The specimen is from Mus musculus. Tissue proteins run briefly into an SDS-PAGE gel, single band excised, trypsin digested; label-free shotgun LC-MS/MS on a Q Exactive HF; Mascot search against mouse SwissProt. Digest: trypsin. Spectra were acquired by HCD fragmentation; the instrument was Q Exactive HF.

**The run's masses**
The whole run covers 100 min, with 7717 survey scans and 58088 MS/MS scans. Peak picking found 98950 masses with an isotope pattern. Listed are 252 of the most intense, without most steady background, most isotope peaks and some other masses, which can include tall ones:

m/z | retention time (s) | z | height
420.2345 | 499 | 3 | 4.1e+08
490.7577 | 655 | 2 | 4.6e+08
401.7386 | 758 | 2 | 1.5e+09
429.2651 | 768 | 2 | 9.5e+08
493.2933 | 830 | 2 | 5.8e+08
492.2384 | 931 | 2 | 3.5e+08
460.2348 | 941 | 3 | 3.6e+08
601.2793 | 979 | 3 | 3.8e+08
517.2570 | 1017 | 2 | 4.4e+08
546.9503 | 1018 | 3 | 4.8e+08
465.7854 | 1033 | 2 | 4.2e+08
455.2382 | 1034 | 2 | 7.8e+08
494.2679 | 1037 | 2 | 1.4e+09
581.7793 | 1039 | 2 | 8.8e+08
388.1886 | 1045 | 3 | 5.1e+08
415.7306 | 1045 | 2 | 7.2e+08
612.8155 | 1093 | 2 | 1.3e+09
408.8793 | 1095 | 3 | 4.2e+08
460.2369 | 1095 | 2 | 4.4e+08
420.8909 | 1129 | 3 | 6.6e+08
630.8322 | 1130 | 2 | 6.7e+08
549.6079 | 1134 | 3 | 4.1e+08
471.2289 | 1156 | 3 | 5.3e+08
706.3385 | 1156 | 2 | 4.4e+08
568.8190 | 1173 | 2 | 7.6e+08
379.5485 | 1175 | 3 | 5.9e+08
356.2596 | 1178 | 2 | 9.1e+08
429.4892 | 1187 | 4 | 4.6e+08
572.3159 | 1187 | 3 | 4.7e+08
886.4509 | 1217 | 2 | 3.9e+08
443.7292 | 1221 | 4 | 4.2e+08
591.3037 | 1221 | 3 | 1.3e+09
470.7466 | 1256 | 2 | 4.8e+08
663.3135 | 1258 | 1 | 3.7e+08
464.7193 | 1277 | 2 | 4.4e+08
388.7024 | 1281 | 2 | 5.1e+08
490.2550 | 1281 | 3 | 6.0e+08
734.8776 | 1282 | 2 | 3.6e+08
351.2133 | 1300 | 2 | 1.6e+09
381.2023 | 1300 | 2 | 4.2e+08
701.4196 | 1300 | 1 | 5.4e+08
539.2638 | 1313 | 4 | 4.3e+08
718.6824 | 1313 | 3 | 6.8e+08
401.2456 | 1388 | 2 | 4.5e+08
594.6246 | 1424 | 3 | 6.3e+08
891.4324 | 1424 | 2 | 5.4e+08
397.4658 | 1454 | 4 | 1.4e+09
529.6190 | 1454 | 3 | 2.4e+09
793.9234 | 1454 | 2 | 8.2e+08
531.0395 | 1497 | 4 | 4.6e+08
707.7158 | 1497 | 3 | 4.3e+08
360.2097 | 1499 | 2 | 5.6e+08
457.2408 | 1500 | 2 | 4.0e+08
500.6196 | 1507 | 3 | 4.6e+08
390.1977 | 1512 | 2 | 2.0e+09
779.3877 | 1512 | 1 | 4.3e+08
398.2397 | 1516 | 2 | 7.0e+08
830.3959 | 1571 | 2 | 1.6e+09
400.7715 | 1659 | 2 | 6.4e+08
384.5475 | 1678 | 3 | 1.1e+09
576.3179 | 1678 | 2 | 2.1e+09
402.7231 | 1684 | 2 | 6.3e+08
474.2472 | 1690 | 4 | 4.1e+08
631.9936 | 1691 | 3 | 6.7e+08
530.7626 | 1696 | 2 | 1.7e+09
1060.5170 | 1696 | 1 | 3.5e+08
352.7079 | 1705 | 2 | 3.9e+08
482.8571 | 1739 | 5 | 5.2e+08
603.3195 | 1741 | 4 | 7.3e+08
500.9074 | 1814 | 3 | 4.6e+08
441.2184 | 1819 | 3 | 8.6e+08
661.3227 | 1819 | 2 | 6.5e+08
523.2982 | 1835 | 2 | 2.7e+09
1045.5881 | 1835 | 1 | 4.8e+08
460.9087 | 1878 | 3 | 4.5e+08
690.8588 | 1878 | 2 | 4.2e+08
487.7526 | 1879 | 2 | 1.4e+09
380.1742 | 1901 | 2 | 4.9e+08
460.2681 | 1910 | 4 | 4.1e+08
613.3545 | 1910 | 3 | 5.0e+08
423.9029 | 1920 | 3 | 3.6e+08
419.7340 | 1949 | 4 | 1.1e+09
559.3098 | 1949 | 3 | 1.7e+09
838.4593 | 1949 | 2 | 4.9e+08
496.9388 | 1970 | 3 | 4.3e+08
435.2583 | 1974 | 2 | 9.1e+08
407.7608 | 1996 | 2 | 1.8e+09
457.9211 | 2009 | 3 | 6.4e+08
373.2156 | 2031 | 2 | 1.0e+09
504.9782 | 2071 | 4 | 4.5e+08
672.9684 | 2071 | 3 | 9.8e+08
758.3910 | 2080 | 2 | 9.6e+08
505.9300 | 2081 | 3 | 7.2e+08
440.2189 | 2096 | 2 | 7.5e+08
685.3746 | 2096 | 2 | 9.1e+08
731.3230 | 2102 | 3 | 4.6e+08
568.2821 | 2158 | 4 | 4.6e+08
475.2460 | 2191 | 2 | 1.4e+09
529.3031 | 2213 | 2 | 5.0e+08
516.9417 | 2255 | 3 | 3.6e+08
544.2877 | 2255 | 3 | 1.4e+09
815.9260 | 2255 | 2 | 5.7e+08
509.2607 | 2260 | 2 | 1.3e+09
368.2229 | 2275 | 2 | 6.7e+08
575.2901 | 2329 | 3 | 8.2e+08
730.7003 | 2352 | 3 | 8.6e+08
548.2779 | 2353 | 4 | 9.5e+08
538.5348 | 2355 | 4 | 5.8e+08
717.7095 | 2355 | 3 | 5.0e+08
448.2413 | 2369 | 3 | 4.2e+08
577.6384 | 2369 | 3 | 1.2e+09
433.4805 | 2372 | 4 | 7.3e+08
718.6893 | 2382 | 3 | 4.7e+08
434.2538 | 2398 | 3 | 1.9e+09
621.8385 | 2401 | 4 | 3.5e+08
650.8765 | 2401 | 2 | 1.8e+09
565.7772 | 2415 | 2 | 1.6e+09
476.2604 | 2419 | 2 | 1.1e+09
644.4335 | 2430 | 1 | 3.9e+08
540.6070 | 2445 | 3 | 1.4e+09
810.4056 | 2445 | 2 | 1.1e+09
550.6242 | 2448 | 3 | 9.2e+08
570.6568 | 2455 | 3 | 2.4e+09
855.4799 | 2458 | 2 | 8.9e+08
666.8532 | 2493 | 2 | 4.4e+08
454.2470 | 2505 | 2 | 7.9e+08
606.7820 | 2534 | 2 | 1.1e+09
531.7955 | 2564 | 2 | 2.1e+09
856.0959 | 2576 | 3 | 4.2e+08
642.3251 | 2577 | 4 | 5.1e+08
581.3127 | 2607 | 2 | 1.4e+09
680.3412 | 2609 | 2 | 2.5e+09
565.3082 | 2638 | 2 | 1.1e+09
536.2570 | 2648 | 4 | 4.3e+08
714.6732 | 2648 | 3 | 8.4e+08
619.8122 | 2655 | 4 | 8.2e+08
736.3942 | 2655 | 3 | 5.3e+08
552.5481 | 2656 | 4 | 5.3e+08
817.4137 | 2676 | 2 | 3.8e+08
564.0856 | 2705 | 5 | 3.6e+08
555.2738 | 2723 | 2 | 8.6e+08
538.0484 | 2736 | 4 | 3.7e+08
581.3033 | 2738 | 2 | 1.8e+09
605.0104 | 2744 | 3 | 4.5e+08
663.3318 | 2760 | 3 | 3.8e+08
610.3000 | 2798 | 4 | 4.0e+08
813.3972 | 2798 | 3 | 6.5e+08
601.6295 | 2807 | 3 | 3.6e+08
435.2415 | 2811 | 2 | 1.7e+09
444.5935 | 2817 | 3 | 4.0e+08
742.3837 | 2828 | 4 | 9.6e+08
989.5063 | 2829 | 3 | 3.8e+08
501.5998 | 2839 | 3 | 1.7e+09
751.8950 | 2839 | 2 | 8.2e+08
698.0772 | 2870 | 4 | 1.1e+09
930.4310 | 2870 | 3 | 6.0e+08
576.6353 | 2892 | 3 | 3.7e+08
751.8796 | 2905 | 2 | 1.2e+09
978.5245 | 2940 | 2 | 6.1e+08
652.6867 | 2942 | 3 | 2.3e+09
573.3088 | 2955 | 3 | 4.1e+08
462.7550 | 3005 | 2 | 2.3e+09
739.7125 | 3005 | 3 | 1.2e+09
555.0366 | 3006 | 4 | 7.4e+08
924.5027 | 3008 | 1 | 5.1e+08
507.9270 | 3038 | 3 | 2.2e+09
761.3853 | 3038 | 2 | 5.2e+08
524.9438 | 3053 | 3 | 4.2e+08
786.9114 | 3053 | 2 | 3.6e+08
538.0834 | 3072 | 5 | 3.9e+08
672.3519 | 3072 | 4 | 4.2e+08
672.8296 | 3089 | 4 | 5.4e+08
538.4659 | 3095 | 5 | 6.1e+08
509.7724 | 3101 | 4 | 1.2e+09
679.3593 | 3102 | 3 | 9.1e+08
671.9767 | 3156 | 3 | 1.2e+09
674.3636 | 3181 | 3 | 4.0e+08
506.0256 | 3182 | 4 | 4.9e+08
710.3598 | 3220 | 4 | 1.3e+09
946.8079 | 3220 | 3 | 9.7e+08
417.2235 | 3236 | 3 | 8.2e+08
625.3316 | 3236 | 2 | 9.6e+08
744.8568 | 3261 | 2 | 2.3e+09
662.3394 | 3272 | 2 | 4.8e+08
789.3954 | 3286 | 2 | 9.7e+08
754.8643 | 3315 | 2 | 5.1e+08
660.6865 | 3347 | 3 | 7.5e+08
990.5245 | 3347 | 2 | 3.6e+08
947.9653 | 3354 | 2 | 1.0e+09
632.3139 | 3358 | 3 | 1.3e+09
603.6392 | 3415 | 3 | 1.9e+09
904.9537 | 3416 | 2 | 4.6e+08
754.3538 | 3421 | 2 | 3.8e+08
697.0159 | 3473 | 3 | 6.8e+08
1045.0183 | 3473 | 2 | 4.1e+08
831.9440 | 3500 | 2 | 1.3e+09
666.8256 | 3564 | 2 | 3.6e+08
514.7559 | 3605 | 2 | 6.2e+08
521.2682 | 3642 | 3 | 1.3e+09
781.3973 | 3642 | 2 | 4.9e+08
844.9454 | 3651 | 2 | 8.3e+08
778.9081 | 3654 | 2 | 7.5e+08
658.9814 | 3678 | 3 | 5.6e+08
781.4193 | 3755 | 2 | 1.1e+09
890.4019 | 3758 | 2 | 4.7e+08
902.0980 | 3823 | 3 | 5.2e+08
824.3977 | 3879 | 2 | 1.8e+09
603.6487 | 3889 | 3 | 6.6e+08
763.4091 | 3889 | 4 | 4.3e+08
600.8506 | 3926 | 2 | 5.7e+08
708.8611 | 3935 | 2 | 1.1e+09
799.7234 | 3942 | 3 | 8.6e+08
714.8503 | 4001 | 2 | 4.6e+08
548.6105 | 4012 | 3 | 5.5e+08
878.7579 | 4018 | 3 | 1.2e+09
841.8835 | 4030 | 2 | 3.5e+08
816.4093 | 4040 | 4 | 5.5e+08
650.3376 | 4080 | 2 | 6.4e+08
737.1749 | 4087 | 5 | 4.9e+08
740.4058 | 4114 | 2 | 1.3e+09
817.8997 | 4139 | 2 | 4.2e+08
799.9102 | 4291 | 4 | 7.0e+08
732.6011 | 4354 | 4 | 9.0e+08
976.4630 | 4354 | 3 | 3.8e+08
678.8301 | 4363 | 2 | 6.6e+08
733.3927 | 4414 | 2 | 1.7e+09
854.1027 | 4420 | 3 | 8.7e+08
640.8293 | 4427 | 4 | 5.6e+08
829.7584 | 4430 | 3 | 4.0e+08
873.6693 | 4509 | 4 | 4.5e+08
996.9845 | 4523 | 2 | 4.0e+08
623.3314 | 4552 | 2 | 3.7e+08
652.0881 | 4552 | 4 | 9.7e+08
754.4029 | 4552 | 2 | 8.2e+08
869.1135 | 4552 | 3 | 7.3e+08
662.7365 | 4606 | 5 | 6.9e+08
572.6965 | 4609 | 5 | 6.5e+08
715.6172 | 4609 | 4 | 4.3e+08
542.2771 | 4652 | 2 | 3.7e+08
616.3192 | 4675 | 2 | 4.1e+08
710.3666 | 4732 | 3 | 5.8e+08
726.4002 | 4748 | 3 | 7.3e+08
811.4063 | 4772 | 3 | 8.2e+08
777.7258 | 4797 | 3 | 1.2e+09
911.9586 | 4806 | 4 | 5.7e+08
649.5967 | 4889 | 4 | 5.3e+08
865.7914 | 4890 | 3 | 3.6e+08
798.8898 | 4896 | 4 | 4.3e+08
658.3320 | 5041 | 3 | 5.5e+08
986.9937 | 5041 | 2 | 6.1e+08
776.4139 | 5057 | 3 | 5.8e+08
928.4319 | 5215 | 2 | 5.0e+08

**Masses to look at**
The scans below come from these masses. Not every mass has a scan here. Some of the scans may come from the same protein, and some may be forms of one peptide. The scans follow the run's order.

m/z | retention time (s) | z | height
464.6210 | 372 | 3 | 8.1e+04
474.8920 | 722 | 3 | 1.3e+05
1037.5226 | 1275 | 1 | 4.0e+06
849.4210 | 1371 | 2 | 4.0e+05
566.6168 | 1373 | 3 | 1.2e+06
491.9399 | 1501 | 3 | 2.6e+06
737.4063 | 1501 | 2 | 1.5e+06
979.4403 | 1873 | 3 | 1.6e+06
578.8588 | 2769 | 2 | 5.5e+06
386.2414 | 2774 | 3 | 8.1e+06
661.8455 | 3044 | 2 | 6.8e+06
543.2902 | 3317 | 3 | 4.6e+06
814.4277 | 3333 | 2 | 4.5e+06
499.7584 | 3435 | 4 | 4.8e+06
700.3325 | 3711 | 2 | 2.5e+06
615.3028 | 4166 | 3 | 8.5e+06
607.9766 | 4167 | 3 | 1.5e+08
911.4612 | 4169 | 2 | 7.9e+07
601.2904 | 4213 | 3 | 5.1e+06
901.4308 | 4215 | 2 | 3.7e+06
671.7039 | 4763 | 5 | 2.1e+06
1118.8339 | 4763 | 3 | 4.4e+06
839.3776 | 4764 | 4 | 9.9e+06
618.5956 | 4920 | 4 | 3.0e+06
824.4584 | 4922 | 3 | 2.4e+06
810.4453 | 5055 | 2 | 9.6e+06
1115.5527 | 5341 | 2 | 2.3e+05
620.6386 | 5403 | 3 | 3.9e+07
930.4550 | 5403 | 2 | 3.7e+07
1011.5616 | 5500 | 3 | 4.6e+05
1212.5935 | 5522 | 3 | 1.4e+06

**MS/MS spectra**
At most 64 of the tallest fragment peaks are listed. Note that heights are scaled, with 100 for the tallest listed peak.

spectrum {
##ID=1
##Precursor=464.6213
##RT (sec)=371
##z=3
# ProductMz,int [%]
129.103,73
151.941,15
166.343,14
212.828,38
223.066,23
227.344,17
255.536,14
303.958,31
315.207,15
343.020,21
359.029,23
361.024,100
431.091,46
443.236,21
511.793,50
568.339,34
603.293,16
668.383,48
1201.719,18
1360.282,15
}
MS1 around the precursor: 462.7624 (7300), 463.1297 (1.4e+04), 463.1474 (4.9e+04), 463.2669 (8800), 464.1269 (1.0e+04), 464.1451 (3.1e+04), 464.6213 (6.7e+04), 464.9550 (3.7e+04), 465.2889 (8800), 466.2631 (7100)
Putative peptide: KKLPEKPKPNGR 90%
Source protein: Protein LYRIC (Mtdh, Q80WJ7)
Assignments: {"y4": 443.236, "y6 +PK": 668.383, "y9^2 +PEK": 511.793, "y10^2 +L": 568.339, "b2^2 +KK": 129.103}

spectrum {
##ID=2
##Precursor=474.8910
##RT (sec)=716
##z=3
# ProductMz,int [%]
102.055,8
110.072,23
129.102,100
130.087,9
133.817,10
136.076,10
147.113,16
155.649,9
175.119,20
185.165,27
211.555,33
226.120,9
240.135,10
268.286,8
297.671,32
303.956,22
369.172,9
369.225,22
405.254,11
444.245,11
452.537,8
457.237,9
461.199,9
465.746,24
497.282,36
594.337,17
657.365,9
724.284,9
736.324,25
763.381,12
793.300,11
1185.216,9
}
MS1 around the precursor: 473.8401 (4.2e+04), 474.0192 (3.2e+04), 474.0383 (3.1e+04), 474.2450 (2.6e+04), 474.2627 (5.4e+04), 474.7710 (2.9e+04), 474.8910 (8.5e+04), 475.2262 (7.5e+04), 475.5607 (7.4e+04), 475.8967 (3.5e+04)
Putative peptide: TATHDDTSPGAPPR 90%
Source protein: Tenascin XB (Tnxb, A0A5F8MPH8)
Assignments: {"y1 +R": 175.119, "y3 +PP": 369.225, "y5 +GA": 497.282, "y6 +P": 594.337, "y6^2": 297.671, "b7-18": 724.284, "internal PGA": 226.120, "imm H": 110.072}

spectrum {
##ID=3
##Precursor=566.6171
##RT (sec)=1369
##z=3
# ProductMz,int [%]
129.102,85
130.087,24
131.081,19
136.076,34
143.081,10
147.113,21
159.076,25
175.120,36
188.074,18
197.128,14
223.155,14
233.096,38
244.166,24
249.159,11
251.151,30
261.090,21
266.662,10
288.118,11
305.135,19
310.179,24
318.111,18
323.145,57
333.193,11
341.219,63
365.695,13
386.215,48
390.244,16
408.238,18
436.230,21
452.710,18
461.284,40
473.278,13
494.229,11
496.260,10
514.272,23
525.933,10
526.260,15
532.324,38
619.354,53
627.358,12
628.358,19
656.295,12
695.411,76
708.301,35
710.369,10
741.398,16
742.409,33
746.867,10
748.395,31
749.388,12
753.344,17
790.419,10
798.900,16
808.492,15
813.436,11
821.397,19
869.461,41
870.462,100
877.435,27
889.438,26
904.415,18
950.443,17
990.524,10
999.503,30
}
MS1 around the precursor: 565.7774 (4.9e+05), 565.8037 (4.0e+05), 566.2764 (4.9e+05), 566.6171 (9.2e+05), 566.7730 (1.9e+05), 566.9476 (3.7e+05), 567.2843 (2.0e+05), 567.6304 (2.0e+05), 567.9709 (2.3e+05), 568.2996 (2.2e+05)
Putative peptide: TGEEKYIEESAASKR 99%
Source protein: Mitochondrial proton/calcium exchanger protein (Letm1, Q9Z2I0)
Assignments: {"y1 +R": 175.120, "y3 +SK": 390.244, "y4 +A": 461.284, "y5 +A": 532.324, "y5^2": 266.662, "y6 +S": 619.354, "y6^2": 310.179, "y7 +E": 748.395, "y8 +E": 877.435, "y9 +I": 990.524, "y14^2": 798.900, "b2 +TG": 159.076, "b3 +E": 288.118, "b7": 821.397, "b8 +E": 950.443, "y7-18^2": 365.695, "a2": 131.081, "imm Y": 136.076}
Probably mixed in: MEGANIQPNR (2+), giving b2 261.090, b3 318.111, y3 386.215, y4 514.272, y5 627.358, y6 741.398, y8 869.461

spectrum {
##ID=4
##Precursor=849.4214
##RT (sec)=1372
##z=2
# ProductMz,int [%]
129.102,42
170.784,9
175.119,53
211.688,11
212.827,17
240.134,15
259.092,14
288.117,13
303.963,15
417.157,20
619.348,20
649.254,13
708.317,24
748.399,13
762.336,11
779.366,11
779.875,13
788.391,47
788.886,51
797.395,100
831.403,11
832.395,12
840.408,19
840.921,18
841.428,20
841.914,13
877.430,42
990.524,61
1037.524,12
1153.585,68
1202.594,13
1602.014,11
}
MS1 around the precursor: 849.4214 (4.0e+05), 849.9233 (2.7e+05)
Same neutral mass as scan 3, in a different charge state and at about the same time. Recurring here: that scan's b3, y1, y6, y7, y8 and y9.
Putative peptide: TGEEKYIEESAASKR 99%
Source protein: Mitochondrial proton/calcium exchanger protein (Letm1, Q9Z2I0)
Assignments: {"y1 +R": 175.119, "y6": 619.348, "y7 +E": 748.399, "y8 +E": 877.430, "y9 +I": 990.524, "y10 +Y": 1153.585, "b3 +TGE": 288.117, "b4 +E": 417.157, "b6 +KY": 708.317, "precursor-18^2": 840.408, "precursor-17^2": 840.921, "internal EE": 259.092, "precursor-17^2 M+1": 841.428}

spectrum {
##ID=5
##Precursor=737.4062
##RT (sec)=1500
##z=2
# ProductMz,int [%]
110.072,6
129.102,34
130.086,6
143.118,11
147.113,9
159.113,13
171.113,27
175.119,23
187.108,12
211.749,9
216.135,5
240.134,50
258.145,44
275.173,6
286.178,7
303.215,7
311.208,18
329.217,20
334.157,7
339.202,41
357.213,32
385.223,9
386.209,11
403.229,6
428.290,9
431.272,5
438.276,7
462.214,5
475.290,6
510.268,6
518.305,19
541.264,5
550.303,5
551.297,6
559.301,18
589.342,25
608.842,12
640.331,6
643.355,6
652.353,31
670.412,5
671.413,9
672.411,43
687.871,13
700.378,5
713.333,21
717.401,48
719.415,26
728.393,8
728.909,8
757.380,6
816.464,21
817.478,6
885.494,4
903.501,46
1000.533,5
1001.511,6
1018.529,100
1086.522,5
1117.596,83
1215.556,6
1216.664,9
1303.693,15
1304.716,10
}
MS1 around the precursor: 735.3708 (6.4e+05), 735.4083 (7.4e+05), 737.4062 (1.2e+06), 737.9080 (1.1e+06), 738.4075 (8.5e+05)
Putative peptide: VASVVDSVQASQKR 99%
Source protein: Caveolae-associated protein 4 (Cavin4, A2AMM0)
Assignments: {"y1 +R": 175.119, "y2 +K": 303.215, "y3 +Q": 431.272, "y4 +S": 518.305, "y5 +A": 589.342, "y6 +Q": 717.401, "y7 +V": 816.464, "y8 +S": 903.501, "y9 +D": 1018.529, "y10 +V": 1117.596, "y10^2": 559.301, "y11 +V": 1216.664, "y11^2": 608.842, "y12 +S": 1303.693, "y12^2": 652.353, "y13^2 +A": 687.871, "b2 +VA": 171.113, "b3 +S": 258.145, "b4 +V": 357.213, "y6-17": 700.378, "y8-18": 885.494, "y9-17": 1001.511, "b3-18": 240.134, "b4-18": 339.202, "b5-18": 438.276, "b7-18": 640.331, "a2": 143.118, "a4": 329.217, "internal SV-28": 159.113, "internal SV": 187.108, "internal SVV": 286.178}

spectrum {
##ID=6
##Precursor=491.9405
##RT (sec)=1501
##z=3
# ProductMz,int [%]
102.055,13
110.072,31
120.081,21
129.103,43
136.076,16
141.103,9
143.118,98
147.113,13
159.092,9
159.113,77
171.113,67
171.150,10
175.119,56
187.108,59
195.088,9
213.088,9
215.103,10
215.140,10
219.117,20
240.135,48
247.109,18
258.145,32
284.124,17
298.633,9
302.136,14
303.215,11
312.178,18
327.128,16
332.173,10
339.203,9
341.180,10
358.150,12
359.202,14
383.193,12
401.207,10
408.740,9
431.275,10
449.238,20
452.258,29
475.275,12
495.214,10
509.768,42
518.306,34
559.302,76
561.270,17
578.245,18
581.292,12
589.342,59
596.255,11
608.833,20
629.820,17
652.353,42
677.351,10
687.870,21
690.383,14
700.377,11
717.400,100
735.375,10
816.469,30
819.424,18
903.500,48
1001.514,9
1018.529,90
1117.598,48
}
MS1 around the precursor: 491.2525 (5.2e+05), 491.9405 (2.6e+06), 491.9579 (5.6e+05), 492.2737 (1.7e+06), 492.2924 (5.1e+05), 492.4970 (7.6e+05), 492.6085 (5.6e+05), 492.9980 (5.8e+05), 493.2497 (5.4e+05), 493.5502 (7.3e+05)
Same neutral mass as scan 5, at another charge and at about the same time. The peaks in common include scan 5's y7, y8, y9, y10, y10^2, y11^2, y12^2 and y13^2.
Putative peptide: VASVVDSVQASQKR 99%
Source protein: Caveolae-associated protein 4 (Cavin4, A2AMM0)
Assignments: {"y1 +R": 175.119, "y2 +K": 303.215, "y3 +Q": 431.275, "y4 +S": 518.306, "y5 +A": 589.342, "y6 +Q": 717.400, "y6^2": 359.202, "y7 +V": 816.469, "y7^2": 408.740, "y8 +S": 903.500, "y8^2": 452.258, "y9 +D": 1018.529, "y9^2": 509.768, "y10 +V": 1117.598, "y10^2": 559.302, "y11^2 +V": 608.833, "y12^2 +S": 652.353, "y13^2 +A": 687.870, "b2 +VA": 171.113, "b3 +S": 258.145, "y6-17": 700.377, "b3-18": 240.135, "b4-18": 339.203, "a2": 143.118, "internal SV-28": 159.113, "internal SV": 187.108, "internal VD": 215.103, "internal VDS-18": 284.124, "internal VDS": 302.136, "internal SVVD": 401.207}

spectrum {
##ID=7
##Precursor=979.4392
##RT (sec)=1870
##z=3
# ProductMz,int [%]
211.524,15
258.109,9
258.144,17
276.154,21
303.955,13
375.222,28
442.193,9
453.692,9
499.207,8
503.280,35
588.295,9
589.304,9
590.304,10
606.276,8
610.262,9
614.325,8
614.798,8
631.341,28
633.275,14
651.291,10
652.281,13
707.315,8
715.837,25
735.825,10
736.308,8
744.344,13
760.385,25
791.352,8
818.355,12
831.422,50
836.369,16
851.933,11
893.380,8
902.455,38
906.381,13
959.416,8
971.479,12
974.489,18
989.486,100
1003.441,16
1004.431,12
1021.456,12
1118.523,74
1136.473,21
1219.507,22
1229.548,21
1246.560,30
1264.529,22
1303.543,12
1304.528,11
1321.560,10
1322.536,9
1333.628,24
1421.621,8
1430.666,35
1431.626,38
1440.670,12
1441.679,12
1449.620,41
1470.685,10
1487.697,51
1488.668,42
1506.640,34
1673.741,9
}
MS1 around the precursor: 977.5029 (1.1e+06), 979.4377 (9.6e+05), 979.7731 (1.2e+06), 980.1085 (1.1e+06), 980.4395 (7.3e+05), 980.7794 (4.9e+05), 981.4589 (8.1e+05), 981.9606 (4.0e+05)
Putative peptide: ETPWHGQGQDQGQGPSQESAAEQGAVEK 99%
Source protein: Synaptophysin-like protein 2 (Sypl2, O89104)
Assignments: {"y2 +EK": 276.154, "y3 +V": 375.222, "y5 +GA": 503.280, "y6 +Q": 631.341, "y7 +E": 760.385, "y8 +A": 831.422, "y9 +A": 902.455, "y10 +S": 989.486, "y11 +E": 1118.523, "y13 +SQ": 1333.628, "y14 +P": 1430.666, "y14^2": 715.837, "y15 +G": 1487.697, "y15^2": 744.344, "b5": 651.291, "b7 +GQ": 836.369, "b8 +G": 893.380, "b9 +Q": 1021.456, "b10 +D": 1136.473, "b11 +Q": 1264.529, "b12 +G": 1321.560, "b13 +Q": 1449.620, "b14 +G": 1506.640, "y2-18": 258.144, "y6-17": 614.325, "y10-18": 971.479, "y12-17": 1229.548, "y12-18^2": 614.798, "y14-17^2": 707.315, "y15-17": 1470.685, "y15-17^2": 735.825, "b5-18": 633.275, "b7-18": 818.355, "b9-18": 1003.441, "b9-17": 1004.431, "b12-18": 1303.543, "b12-17": 1304.528, "b12-18^2": 652.281, "b13-18": 1431.626, "a13": 1421.621, "internal QE": 258.109, "internal PSQE": 442.193, "internal PWHGQ": 606.276}

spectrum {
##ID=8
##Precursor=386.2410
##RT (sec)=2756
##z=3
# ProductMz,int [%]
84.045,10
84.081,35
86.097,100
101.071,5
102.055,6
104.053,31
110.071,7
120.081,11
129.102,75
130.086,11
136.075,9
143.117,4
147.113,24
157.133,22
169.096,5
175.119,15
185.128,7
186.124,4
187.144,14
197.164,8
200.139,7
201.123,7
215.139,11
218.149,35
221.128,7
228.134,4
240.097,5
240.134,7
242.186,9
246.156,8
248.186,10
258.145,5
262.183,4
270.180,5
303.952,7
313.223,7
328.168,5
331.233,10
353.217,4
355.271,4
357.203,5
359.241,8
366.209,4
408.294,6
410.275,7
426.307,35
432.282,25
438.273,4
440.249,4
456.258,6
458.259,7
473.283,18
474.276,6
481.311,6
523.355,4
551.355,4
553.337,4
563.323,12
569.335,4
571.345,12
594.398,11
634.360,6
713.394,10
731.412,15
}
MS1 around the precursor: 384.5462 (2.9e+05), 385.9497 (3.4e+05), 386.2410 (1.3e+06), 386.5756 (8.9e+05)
Putative peptide: ALKIPAMTIAK 99%
Source protein: 60 kDa heat shock protein, mitochondrial (Hspd1, P63038)
Assignments: {"y1 +K": 147.113, "y2 +A": 218.149, "y3 +I": 331.233, "y4 +T": 432.282, "y5 +M": 563.323, "y6 +A": 634.360, "y7 +P": 731.412, "y7^2": 366.209, "b2 +AL": 185.128, "b3 +K": 313.223, "b4 +I": 426.307, "b5 +P": 523.355, "b5^2": 262.183, "b6 +A": 594.398, "y1-18": 129.102, "y1-17": 130.086, "y2-18": 200.139, "y2-17": 201.123, "y7-18": 713.394, "y7-18^2": 357.203, "b4-18": 408.294, "a2": 157.133, "internal PA": 169.096, "internal TI-28": 187.144, "internal TI": 215.139, "internal LK": 242.186, "internal LKI": 355.271, "internal KIPA": 410.275, "imm K-17": 84.081, "imm L/I": 86.097, "imm M": 104.053}

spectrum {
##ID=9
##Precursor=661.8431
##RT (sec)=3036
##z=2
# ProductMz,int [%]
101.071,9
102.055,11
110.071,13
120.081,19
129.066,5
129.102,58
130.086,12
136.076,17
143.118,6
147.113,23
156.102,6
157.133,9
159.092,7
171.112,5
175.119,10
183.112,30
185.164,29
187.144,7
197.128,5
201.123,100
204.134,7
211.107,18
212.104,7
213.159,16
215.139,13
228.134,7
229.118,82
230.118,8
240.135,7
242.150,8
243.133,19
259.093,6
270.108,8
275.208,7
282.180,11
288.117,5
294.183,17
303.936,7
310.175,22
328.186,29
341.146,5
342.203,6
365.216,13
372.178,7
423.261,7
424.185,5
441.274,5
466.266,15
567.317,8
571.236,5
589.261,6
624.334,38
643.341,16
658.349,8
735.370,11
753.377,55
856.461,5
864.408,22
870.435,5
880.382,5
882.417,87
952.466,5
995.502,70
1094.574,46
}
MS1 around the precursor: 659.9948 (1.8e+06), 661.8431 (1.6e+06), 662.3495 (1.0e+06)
Putative peptide: EVVLEEGTTAFK 99%
Source protein: Platelet glycoprotein 4 (Cd36, Q08857)
Assignments: {"y1 +K": 147.113, "y2 +F": 294.183, "y3 +A": 365.216, "y4 +T": 466.266, "y5 +T": 567.317, "y6 +G": 624.334, "y7 +E": 753.377, "y8 +E": 882.417, "y9 +L": 995.502, "y10 +V": 1094.574, "b2 +EV": 229.118, "b3 +V": 328.186, "b4 +L": 441.274, "y1-18": 129.102, "y1-17": 130.086, "y7-18": 735.370, "y8-18": 864.408, "b2-18": 211.107, "b3-18": 310.175, "b4-18": 423.261, "a1": 102.055, "a2": 201.123, "internal VL-28": 185.164, "internal VL": 213.159, "internal LE-28": 215.139, "internal LE": 243.133, "internal EE": 259.093, "internal EGT-18": 270.108, "internal EGT": 288.117, "internal VLE": 342.203, "internal LEE": 372.178, "imm F": 120.081}

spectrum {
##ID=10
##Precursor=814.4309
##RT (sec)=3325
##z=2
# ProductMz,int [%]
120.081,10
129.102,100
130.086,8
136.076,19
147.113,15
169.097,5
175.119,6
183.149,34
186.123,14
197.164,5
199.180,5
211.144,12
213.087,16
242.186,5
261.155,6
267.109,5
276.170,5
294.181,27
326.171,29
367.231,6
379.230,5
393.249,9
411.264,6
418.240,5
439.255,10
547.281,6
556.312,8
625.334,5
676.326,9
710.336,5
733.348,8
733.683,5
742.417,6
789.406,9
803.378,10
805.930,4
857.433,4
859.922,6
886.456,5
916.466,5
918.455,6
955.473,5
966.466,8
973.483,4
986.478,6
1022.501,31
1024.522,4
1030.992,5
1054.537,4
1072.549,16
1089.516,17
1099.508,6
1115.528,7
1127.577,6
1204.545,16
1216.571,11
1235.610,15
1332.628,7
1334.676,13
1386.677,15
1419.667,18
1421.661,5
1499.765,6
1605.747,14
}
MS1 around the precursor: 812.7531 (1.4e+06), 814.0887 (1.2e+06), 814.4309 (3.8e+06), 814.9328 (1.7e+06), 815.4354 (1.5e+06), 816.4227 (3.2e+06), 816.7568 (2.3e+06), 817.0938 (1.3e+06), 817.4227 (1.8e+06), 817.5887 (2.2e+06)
Putative peptide: KLGLTEEDSVYVFK 99%
Source protein: Calsequestrin-1 (Casq1, O09165)
Assignments: {"y1 +K": 147.113, "y2 +F": 294.181, "y3 +V": 393.249, "y4 +Y": 556.312, "y6 +SV": 742.417, "y7 +D": 857.433, "y8 +E": 986.478, "y9 +E": 1115.528, "y10 +T": 1216.571, "y12 +GL": 1386.677, "y13 +L": 1499.765, "b2 +KL": 242.186, "b8": 886.456, "b9 +S": 973.483, "b10 +V": 1072.549, "b11 +Y": 1235.610, "b12 +V": 1334.676, "y1-18": 129.102, "y1-17": 130.086, "y2-18": 276.170, "b9-18": 955.473, "b10-18": 1054.537, "imm F": 120.081, "imm Y": 136.076}
Probably mixed in: GKPIPDIIWSKDGNELEETAAR (3+), giving y1 175.119, b2 186.123, y4 418.240, y5 547.281, y6 676.326, y7 789.406, y8 918.455, y10 1089.516, y11 1204.545, y13 1419.667, y14 1605.747

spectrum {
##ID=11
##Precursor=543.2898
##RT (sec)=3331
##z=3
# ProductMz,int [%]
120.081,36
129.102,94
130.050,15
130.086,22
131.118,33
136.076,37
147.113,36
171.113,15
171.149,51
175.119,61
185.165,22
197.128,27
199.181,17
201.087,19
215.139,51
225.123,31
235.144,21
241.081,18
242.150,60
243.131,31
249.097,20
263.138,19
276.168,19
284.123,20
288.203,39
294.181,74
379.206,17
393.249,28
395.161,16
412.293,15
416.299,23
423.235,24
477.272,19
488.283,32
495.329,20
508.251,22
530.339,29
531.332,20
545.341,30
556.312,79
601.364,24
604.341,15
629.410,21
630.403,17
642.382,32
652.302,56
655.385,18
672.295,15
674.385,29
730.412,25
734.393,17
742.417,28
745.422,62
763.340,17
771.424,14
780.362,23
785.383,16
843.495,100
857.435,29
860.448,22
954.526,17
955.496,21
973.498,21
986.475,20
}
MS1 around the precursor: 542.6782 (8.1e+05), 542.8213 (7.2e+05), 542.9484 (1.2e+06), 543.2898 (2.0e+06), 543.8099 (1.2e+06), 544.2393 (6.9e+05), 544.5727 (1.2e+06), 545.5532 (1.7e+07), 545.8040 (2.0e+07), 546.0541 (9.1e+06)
Same neutral mass as scan 10, in a different charge state and at about the same time. The peaks in common include that scan's y1, y2, y3, y4, y6, y7 and y8.
Putative peptide: KLGLTEEDSVYVFK 99%
Source protein: Calsequestrin-1 (Casq1, O09165)
Assignments: {"y1 +K": 147.113, "y2 +F": 294.181, "y3 +V": 393.249, "y3^2": 197.128, "y4 +Y": 556.312, "y5 +V": 655.385, "y6 +S": 742.417, "y7 +D": 857.435, "y8 +E": 986.475, "b4": 412.293, "b6 +TE": 642.382, "b7 +E": 771.424, "y1-18": 129.102, "y1-17": 130.086, "y2-18": 276.168, "b5-18": 495.329, "imm F": 120.081, "imm Y": 136.076}

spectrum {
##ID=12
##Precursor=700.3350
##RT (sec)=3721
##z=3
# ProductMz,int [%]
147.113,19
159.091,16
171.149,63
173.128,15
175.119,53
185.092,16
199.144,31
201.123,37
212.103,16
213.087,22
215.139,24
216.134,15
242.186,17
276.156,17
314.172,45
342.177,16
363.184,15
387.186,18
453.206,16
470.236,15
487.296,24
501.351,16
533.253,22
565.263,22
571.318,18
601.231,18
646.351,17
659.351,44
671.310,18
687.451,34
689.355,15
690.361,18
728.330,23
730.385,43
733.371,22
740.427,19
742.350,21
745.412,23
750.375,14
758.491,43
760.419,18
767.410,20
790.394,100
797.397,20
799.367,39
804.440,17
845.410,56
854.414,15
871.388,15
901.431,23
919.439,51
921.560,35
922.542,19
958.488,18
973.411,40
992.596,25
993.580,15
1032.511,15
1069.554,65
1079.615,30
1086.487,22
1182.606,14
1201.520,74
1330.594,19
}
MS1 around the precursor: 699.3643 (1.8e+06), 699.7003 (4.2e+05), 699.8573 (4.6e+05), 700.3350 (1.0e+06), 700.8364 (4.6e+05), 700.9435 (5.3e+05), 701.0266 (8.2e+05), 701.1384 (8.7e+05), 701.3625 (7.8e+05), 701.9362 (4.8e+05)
Putative peptide: VGNAQPSLPDC[Carbamidomethyl]LDAGDLAQR at M+2 75%; or VGNAQ[Deamidated]PSLPDC[Carbamidomethyl]LDAGDLAQR at M+1 10%
A deamidated peptide is hard to tell from a heavier isotope of the unmodified one.
Source protein: EH domain-binding protein 1-like protein 1 (Ehbp1l1, Q99MS7)
Assignments for the leading candidate: {"y1 +R": 175.119, "y4 +LAQ": 487.296, "y6 +GD": 659.351, "y7 +A": 730.385, "y8 +D": 845.410, "y9 +L": 958.488, "y12 +PDC[Carbamidomethyl]": 1330.594, "b4": 342.177, "b5 +Q": 470.236, "b8 +PSL": 767.410, "b5-17": 453.206, "b8-17": 750.375}

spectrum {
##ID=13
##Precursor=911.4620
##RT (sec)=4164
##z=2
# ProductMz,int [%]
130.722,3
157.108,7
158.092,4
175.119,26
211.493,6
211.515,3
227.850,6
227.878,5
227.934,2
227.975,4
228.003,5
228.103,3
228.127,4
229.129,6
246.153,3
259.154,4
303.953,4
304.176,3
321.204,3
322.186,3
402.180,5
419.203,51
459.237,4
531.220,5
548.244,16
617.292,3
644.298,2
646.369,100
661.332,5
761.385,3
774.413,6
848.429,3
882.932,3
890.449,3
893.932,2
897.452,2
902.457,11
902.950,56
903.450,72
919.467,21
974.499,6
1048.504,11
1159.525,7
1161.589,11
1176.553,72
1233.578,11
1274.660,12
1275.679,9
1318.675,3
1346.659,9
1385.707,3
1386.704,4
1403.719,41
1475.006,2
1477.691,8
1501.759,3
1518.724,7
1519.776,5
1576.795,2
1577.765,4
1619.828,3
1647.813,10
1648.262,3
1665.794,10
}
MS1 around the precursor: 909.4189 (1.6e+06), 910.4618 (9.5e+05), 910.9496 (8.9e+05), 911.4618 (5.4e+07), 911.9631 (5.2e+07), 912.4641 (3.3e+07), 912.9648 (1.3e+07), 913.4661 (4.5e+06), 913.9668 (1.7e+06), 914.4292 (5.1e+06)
Putative peptide: RFDEILEASDGIMVAR 99%
Source protein: Pyruvate kinase PKM (Pkm, P52480)
Assignments: {"y1 +R": 175.119, "y2 +A": 246.153, "y6": 646.369, "y7 +D": 761.385, "y8 +S": 848.429, "y9 +A": 919.467, "y10 +E": 1048.504, "y11 +L": 1161.589, "y12 +I": 1274.660, "y13 +E": 1403.719, "y14 +D": 1518.724, "y15 +F": 1665.794, "b2 +RF": 304.176, "b3 +D": 419.203, "b4 +E": 548.244, "b5 +I": 661.332, "b6 +L": 774.413, "b7 +E": 903.450, "b8 +A": 974.499, "b10 +SD": 1176.553, "b11 +G": 1233.578, "b11^2": 617.292, "b12 +I": 1346.659, "b13 +M": 1477.691, "b14 +V": 1576.795, "b15 +A": 1647.813, "y1-18": 157.108, "y1-17": 158.092, "y2-17": 229.129, "y4-17": 459.237, "y13-18": 1385.707, "y13-17": 1386.704, "b3-17": 402.180, "b4-17": 531.220, "b5-17": 644.298, "b10-17": 1159.525, "precursor-18^2": 902.457, "precursor-17^2": 902.950}

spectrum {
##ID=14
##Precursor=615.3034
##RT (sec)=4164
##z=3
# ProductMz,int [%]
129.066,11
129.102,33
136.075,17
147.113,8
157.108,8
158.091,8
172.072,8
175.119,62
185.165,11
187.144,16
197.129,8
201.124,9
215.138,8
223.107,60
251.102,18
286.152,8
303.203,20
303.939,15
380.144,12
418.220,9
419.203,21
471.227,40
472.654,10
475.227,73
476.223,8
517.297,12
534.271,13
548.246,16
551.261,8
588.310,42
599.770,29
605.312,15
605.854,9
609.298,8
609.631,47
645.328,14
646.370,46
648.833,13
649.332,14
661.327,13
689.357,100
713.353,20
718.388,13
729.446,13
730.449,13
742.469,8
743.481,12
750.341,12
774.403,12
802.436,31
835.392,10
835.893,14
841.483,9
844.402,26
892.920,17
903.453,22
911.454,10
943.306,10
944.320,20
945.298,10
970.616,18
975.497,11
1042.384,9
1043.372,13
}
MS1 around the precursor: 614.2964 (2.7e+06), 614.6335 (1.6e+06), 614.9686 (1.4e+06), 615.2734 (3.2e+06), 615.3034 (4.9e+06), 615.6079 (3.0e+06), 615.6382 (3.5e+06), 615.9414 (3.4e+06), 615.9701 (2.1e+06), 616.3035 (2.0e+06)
Compared with scan 13, this peptide measures about 21.98 Da heavier. Recurring here: scan 13's b3, b4, b5, b7, y1 and y6.
Putative peptide: RFDEILEASDGIMVAR and a sodium ion in place of a proton (+21.982 Da), position not fixed by the fragments 90%
Source protein: Pyruvate kinase PKM (Pkm, P52480)
Assignments: {"y1 +R": 175.119, "y6": 646.370, "y9^2 +ASD[Cation:Na]": 471.227, "y12^2 +ILE": 648.833, "y13^2 +E": 713.353, "y15^2 +FD": 844.402, "b3 +RFD": 419.203, "b4 +E": 548.246, "b5 +I": 661.327, "b7 +LE": 903.453, "b10^2 +ASD[Cation:Na]": 599.770, "b13^2 +GIM": 750.341, "b15^2 +VA": 835.392, "y1-18": 157.108, "y1-17": 158.091, "y15-17^2": 835.893, "precursor-18^3": 609.298, "precursor-17^3": 609.631, "y12^2 M+1": 649.332}

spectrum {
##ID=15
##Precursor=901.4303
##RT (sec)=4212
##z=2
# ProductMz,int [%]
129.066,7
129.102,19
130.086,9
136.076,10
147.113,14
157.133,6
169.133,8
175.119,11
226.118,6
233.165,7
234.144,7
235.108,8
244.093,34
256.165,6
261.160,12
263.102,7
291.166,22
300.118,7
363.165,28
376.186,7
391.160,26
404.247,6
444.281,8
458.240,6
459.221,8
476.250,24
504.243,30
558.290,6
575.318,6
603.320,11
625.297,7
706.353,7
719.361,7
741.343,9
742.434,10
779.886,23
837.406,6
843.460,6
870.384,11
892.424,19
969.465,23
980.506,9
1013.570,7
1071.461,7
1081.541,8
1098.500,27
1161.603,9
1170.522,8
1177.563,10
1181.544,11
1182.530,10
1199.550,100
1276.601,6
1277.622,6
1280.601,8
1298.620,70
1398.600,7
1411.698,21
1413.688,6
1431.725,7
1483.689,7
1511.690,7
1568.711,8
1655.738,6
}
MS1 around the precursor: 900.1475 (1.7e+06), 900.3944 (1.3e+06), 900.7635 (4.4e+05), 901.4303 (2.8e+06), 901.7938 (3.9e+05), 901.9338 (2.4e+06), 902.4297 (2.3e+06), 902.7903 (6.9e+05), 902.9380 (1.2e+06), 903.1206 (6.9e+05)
Putative peptide: GADFLVTEVENGGSLGSK plus a sodium ion in place of a proton (+21.982 Da), site not determined 90%
Source protein: Pyruvate kinase PKM (Pkm, P52480)
Assignments: {"y1 +K": 147.113, "y2 +S": 234.144, "y3 +G": 291.166, "y4 +L": 404.247, "y8": 719.361, "y9 +E[Cation:Na]": 870.384, "y10 +V": 969.465, "y11 +E": 1098.500, "y12 +T": 1199.550, "y13 +V": 1298.620, "y14 +L": 1411.698, "y14^2": 706.353, "y15^2 +F": 779.886, "y16^2 +D": 837.406, "b2 +GA": 129.066, "b3 +D": 244.093, "b4 +F": 391.160, "b5 +L": 504.243, "b6 +V": 603.320, "b14": 1398.600, "b15 +L": 1511.690, "b16 +G": 1568.711, "b17 +S": 1655.738, "y1-18": 129.102, "y1-17": 130.086, "y12-18": 1181.544, "y12-17": 1182.530, "y13-18": 1280.601, "a4": 363.165, "a5": 476.250, "a6": 575.318, "a15": 1483.689, "precursor-18^2": 892.424, "internal FL-28": 233.165, "internal DF-28": 235.108, "internal FL": 261.160, "internal DF": 263.102, "internal DFL": 376.186}

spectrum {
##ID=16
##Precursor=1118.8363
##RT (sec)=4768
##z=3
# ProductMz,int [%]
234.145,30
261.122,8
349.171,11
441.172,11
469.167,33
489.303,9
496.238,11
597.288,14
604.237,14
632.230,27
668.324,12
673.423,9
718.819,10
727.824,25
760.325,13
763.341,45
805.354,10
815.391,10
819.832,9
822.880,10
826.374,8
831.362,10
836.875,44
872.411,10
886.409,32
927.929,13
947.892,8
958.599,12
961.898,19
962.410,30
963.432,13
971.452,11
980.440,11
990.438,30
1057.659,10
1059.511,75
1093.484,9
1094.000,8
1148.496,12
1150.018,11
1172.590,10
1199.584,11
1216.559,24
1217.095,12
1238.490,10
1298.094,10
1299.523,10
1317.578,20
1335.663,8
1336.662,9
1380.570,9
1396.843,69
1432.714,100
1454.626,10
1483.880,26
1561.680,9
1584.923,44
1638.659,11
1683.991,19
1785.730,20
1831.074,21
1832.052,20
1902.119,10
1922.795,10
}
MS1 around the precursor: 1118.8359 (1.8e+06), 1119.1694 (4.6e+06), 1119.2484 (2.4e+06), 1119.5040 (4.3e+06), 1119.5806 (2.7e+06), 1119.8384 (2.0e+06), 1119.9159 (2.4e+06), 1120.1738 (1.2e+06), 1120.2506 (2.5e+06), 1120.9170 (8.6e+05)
Putative peptide: DSEHYKAYEDAAEEFHPYIPFFATFDSK 99%
Source protein: Calsequestrin-1 (Casq1, O09165)
Assignments: {"y2 +SK": 234.145, "y3 +D": 349.171, "y4 +F": 496.238, "y5 +T": 597.288, "y6 +A": 668.324, "y7 +F": 815.391, "y9 +PF": 1059.511, "y10 +I": 1172.590, "y11 +Y": 1335.663, "y12 +P": 1432.714, "y22^2": 1298.094, "b4": 469.167, "b5 +Y": 632.230, "b6 +K": 760.325, "b7 +A": 831.362, "b10 +YED": 1238.490, "b12 +AA": 1380.570, "b14 +EE": 1638.659, "b14^2": 819.832, "b15 +F": 1785.730, "b16 +H": 1922.795, "b16^2": 961.898, "b19^2 +PYI": 1148.496, "a4": 441.172, "a5": 604.237, "y11 M+1": 1336.662}

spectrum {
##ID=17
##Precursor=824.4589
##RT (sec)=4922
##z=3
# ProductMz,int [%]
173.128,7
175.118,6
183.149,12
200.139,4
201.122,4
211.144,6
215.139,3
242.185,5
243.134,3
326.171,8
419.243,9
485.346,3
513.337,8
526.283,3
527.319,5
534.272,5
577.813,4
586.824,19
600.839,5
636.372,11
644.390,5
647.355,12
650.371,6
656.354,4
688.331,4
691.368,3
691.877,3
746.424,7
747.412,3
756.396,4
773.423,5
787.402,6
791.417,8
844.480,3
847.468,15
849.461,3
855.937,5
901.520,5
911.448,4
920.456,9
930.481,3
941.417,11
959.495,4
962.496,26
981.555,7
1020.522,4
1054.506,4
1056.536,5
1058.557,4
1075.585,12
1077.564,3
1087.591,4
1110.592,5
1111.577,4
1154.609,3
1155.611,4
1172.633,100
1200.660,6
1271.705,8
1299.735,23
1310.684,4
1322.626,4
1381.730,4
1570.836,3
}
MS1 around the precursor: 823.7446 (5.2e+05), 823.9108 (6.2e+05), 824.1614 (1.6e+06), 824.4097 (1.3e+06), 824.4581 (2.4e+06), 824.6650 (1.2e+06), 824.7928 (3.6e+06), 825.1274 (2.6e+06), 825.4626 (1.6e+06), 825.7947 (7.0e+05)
Putative peptide: KLSAIMEKGELVPLDTVLDMLR 99%
Source protein: Adenylate kinase isoenzyme 1 (Ak1, Q9R0Y5)
Assignments: {"y1 +R": 175.118, "y3 +ML": 419.243, "y4 +D": 534.272, "y5 +L": 647.355, "y6 +V": 746.424, "y7 +T": 847.468, "y8 +D": 962.496, "y9 +L": 1075.585, "y10 +P": 1172.633, "y10^2": 586.824, "y11 +V": 1271.705, "y14 +GEL": 1570.836, "b2 +KL": 242.185, "b5 +SAI": 513.337, "b6 +M": 644.390, "b7 +E": 773.423, "b8 +K": 901.520, "b10 +GE": 1087.591, "b11 +L": 1200.660, "b11^2": 600.839, "b12 +V": 1299.735, "b12^2": 650.371, "y9-17": 1058.557, "y10-18": 1154.609, "y10-17": 1155.611, "y10-18^2": 577.813, "b7-17": 756.396, "a5": 485.346, "internal LS-28": 173.128, "internal PL-28": 183.149, "internal LS": 201.122, "internal PL": 211.144, "internal EL-28": 215.139, "internal EL": 243.134, "internal PLD": 326.171}

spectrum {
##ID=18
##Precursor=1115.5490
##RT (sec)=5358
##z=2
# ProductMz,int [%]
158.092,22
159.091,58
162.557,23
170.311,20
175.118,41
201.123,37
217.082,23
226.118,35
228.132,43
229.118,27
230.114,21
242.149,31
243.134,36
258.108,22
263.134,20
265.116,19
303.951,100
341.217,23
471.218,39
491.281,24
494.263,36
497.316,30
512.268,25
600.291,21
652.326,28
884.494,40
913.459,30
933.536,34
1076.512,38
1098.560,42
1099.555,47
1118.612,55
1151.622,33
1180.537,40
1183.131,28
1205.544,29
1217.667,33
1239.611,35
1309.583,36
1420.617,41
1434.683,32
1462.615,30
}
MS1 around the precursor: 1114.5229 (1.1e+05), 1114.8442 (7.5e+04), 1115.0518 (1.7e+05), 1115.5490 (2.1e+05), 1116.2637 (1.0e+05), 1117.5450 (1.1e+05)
Putative peptide: no confident match

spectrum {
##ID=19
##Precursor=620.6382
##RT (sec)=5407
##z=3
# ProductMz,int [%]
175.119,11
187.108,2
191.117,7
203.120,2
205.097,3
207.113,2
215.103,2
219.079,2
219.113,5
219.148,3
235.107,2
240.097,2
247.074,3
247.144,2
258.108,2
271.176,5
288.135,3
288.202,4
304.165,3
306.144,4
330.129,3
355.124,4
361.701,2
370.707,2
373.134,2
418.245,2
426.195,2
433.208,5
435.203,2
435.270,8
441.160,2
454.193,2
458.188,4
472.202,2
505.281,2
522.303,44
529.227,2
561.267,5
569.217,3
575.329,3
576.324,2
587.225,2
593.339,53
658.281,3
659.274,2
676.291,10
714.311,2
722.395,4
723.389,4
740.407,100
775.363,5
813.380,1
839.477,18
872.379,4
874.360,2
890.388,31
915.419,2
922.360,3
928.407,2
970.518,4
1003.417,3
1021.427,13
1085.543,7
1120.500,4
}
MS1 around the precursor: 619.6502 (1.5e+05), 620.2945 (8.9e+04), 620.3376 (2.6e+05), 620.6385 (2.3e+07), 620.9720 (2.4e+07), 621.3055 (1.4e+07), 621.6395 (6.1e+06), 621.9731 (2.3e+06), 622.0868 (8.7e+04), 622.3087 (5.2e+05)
Putative peptide: FGVEQDVDMVFASFIR 99%
Source protein: Pyruvate kinase PKM (Pkm, P52480)
Assignments: {"y1 +R": 175.119, "y2 +I": 288.202, "y3 +F": 435.270, "y4 +S": 522.303, "y5 +A": 593.339, "y6 +F": 740.407, "y6^2": 370.707, "y7 +V": 839.477, "y8 +M": 970.518, "y9 +D": 1085.543, "b2 +FG": 205.097, "b3 +V": 304.165, "b4 +E": 433.208, "b5 +Q": 561.267, "b6 +D": 676.291, "b7 +V": 775.363, "b8 +D": 890.388, "b9 +M": 1021.427, "b10 +V": 1120.500, "y2-17": 271.176, "y3-17": 418.245, "y4-17": 505.281, "y5-18": 575.329, "y6-18": 722.395, "y6-18^2": 361.701, "b6-18": 658.281, "b8-18": 872.379, "b9-18": 1003.417, "internal DV-28": 187.108, "internal FA-28": 191.117, "internal SF-28": 207.113, "internal DV": 215.103, "internal DM-28": 219.079, "internal FA": 219.113, "internal VF-28": 219.148, "internal SF": 235.107, "internal EQ-18": 240.097, "internal DM": 247.074, "internal VF": 247.144, "internal EQ": 258.108, "internal FAS-18": 288.135, "internal FAS": 306.144, "internal DVD": 330.129, "internal EQD-18": 355.124, "internal EQD": 373.134, "internal QDVD": 458.188, "internal VEQD": 472.202}

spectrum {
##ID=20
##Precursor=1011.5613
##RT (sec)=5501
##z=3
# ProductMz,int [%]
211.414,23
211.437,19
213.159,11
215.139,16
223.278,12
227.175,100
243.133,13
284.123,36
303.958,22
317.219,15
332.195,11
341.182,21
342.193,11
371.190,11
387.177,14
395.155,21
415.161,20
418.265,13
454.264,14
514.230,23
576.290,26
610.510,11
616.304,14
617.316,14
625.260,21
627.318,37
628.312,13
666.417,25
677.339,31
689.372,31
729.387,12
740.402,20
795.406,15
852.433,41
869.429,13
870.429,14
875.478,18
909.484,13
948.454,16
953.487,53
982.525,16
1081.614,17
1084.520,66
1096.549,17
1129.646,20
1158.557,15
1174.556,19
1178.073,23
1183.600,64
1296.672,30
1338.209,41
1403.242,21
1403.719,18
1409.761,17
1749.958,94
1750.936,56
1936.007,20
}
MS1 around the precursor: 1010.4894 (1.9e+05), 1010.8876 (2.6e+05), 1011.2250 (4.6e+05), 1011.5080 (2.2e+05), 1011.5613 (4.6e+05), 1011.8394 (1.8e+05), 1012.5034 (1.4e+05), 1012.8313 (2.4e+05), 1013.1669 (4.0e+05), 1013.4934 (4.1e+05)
Putative peptide: LLEPADMVLLSVPDKLIVMTYLC[Carbamidomethyl]QIR at M+2 99%
Source protein: EH domain-binding protein 1-like protein 1 (Ehbp1l1, Q99MS7)
Assignments: {"y4": 576.290, "y5 +L": 689.372, "y6 +Y": 852.433, "y7 +T": 953.487, "y8 +M": 1084.520, "y9 +V": 1183.600, "y10 +I": 1296.672, "y11 +L": 1409.761, "y14 +PDK": 1749.958, "y14^2": 875.478, "y16 +SV": 1936.007, "y18^2 +LL": 1081.614, "y23^2": 1338.209, "b2 +LL": 227.175, "b8": 869.429, "b9 +L": 982.525, "internal VL": 213.159, "internal LE-28": 215.139, "internal LE": 243.133, "internal PAD": 284.123, "internal PDK": 341.182, "internal PADM": 415.161, "internal PDKL": 454.264, "internal PADMV": 514.230, "internal PADMVL": 627.318, "internal PDKLIV": 666.417, "b8 M+1": 870.429}

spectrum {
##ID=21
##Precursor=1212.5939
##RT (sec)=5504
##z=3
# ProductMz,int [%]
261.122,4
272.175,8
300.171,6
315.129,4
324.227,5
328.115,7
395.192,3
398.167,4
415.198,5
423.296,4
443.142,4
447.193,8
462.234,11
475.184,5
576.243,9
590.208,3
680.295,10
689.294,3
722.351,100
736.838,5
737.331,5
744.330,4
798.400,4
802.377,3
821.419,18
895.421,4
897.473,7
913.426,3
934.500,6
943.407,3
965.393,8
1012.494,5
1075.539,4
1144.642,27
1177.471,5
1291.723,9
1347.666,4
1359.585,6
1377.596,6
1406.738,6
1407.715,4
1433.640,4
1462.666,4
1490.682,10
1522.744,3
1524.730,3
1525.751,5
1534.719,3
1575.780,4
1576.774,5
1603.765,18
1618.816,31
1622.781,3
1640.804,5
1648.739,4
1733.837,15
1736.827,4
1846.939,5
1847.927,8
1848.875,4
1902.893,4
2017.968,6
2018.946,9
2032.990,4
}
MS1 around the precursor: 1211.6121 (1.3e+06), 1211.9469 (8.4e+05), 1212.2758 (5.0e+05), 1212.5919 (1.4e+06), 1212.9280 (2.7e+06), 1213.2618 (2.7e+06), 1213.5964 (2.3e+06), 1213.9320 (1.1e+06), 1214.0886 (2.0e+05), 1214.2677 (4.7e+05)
Putative peptide: AVAQDNTENPDLSIIWIDPDDFPLLVPYWEK + a sodium ion in place of a proton (+21.982 Da) (site open) 90%
Source protein: Calsequestrin-1 (Casq1, O09165)
Assignments: {"y3 +WEK": 462.234, "y5 +PY": 722.351, "y6 +V": 821.419, "y7 +L": 934.500, "y9 +PL": 1144.642, "y10 +F": 1291.723, "y11 +D": 1406.738, "y13 +PD": 1618.816, "y14 +D": 1733.837, "y15 +I": 1846.939, "y16 +W": 2032.990, "b9": 965.393, "b11 +PD": 1177.471, "b13 +LS": 1377.596, "b14 +I": 1490.682, "b15 +I": 1603.765, "b17 +WI": 1902.893, "b18 +D": 2017.968, "b13-18": 1359.585, "internal PY": 261.122, "internal IW-28": 272.175, "internal IW": 300.171, "internal AQD": 315.129, "internal PLL": 324.227, "internal DPD": 328.115, "internal WID": 415.198, "internal PLLV": 423.296, "internal DPDD": 443.142, "internal PDDF": 475.184, "internal PYWE": 576.243, "y15 M+1": 1847.927}

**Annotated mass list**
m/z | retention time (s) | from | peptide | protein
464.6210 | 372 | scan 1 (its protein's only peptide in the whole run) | KKLPEKPKPNGR | Mtdh (rests on one peptide)
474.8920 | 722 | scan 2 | TATHDDTSPGAPPR | Tnxb
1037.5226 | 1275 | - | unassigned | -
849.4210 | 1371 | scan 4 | TGEEKYIEESAASKR | Letm1
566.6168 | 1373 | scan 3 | TGEEKYIEESAASKR | Letm1
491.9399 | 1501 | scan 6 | VASVVDSVQASQKR | Cavin4
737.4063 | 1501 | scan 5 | VASVVDSVQASQKR | Cavin4
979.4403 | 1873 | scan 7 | ETPWHGQGQDQGQGPSQESAAEQGAVEK | Sypl2
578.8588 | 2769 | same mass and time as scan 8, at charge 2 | ALKIPAMTIAK | Hspd1
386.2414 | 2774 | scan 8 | ALKIPAMTIAK | Hspd1
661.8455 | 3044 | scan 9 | EVVLEEGTTAFK | Cd36
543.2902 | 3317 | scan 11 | KLGLTEEDSVYVFK | Casq1
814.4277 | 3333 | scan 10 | KLGLTEEDSVYVFK | Casq1
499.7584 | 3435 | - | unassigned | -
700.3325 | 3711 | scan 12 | VGNAQPSLPDC[Carbamidomethyl]LDAGDLAQR at M+2 (uncertain) | Ehbp1l1
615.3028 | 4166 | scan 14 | RFDEILEASDGIMVAR + a sodium ion in place of a proton (+21.982 Da) (site open) | Pkm
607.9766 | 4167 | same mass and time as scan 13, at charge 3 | RFDEILEASDGIMVAR | Pkm
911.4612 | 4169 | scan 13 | RFDEILEASDGIMVAR | Pkm
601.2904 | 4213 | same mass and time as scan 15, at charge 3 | GADFLVTEVENGGSLGSK + a sodium ion in place of a proton (+21.982 Da) (site open) | Pkm
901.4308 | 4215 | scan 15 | GADFLVTEVENGGSLGSK, carrying a sodium ion in place of a proton (+21.982 Da) at an undetermined site | Pkm
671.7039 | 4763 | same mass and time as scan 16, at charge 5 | DSEHYKAYEDAAEEFHPYIPFFATFDSK | Casq1
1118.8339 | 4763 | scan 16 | DSEHYKAYEDAAEEFHPYIPFFATFDSK | Casq1
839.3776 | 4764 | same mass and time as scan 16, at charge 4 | DSEHYKAYEDAAEEFHPYIPFFATFDSK | Casq1
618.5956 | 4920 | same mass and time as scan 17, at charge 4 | KLSAIMEKGELVPLDTVLDMLR | Ak1
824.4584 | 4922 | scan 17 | KLSAIMEKGELVPLDTVLDMLR | Ak1
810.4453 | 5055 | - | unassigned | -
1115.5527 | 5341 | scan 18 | unassigned | -
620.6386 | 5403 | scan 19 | FGVEQDVDMVFASFIR | Pkm
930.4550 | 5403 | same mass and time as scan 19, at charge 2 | FGVEQDVDMVFASFIR | Pkm
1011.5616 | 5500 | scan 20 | LLEPADMVLLSVPDKLIVMTYLC[Carbamidomethyl]QIR at M+2 | Ehbp1l1
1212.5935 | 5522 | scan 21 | AVAQDNTENPDLSIIWIDPDDFPLLVPYWEK with a sodium ion in place of a proton (+21.982 Da); the site is not settled | Casq1

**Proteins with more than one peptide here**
- Scans 10, 11, 16 and 21: 3 peptides of Calsequestrin-1 (Casq1, O09165). These scans cover residues 120-133, 190-217 and 305-335 of its 405 residues.
- Scans 12 and 20: 2 peptides of EH domain-binding protein 1-like protein 1 (Ehbp1l1, Q99MS7). These scans cover residues 1287-1312 and 1336-1355 of its 1716 residues.
- Scans 13, 14, 15 and 19: 3 peptides of Pyruvate kinase PKM (Pkm, P52480). These scans cover residues 189-206, 231-246 and 279-294 of its 531 residues.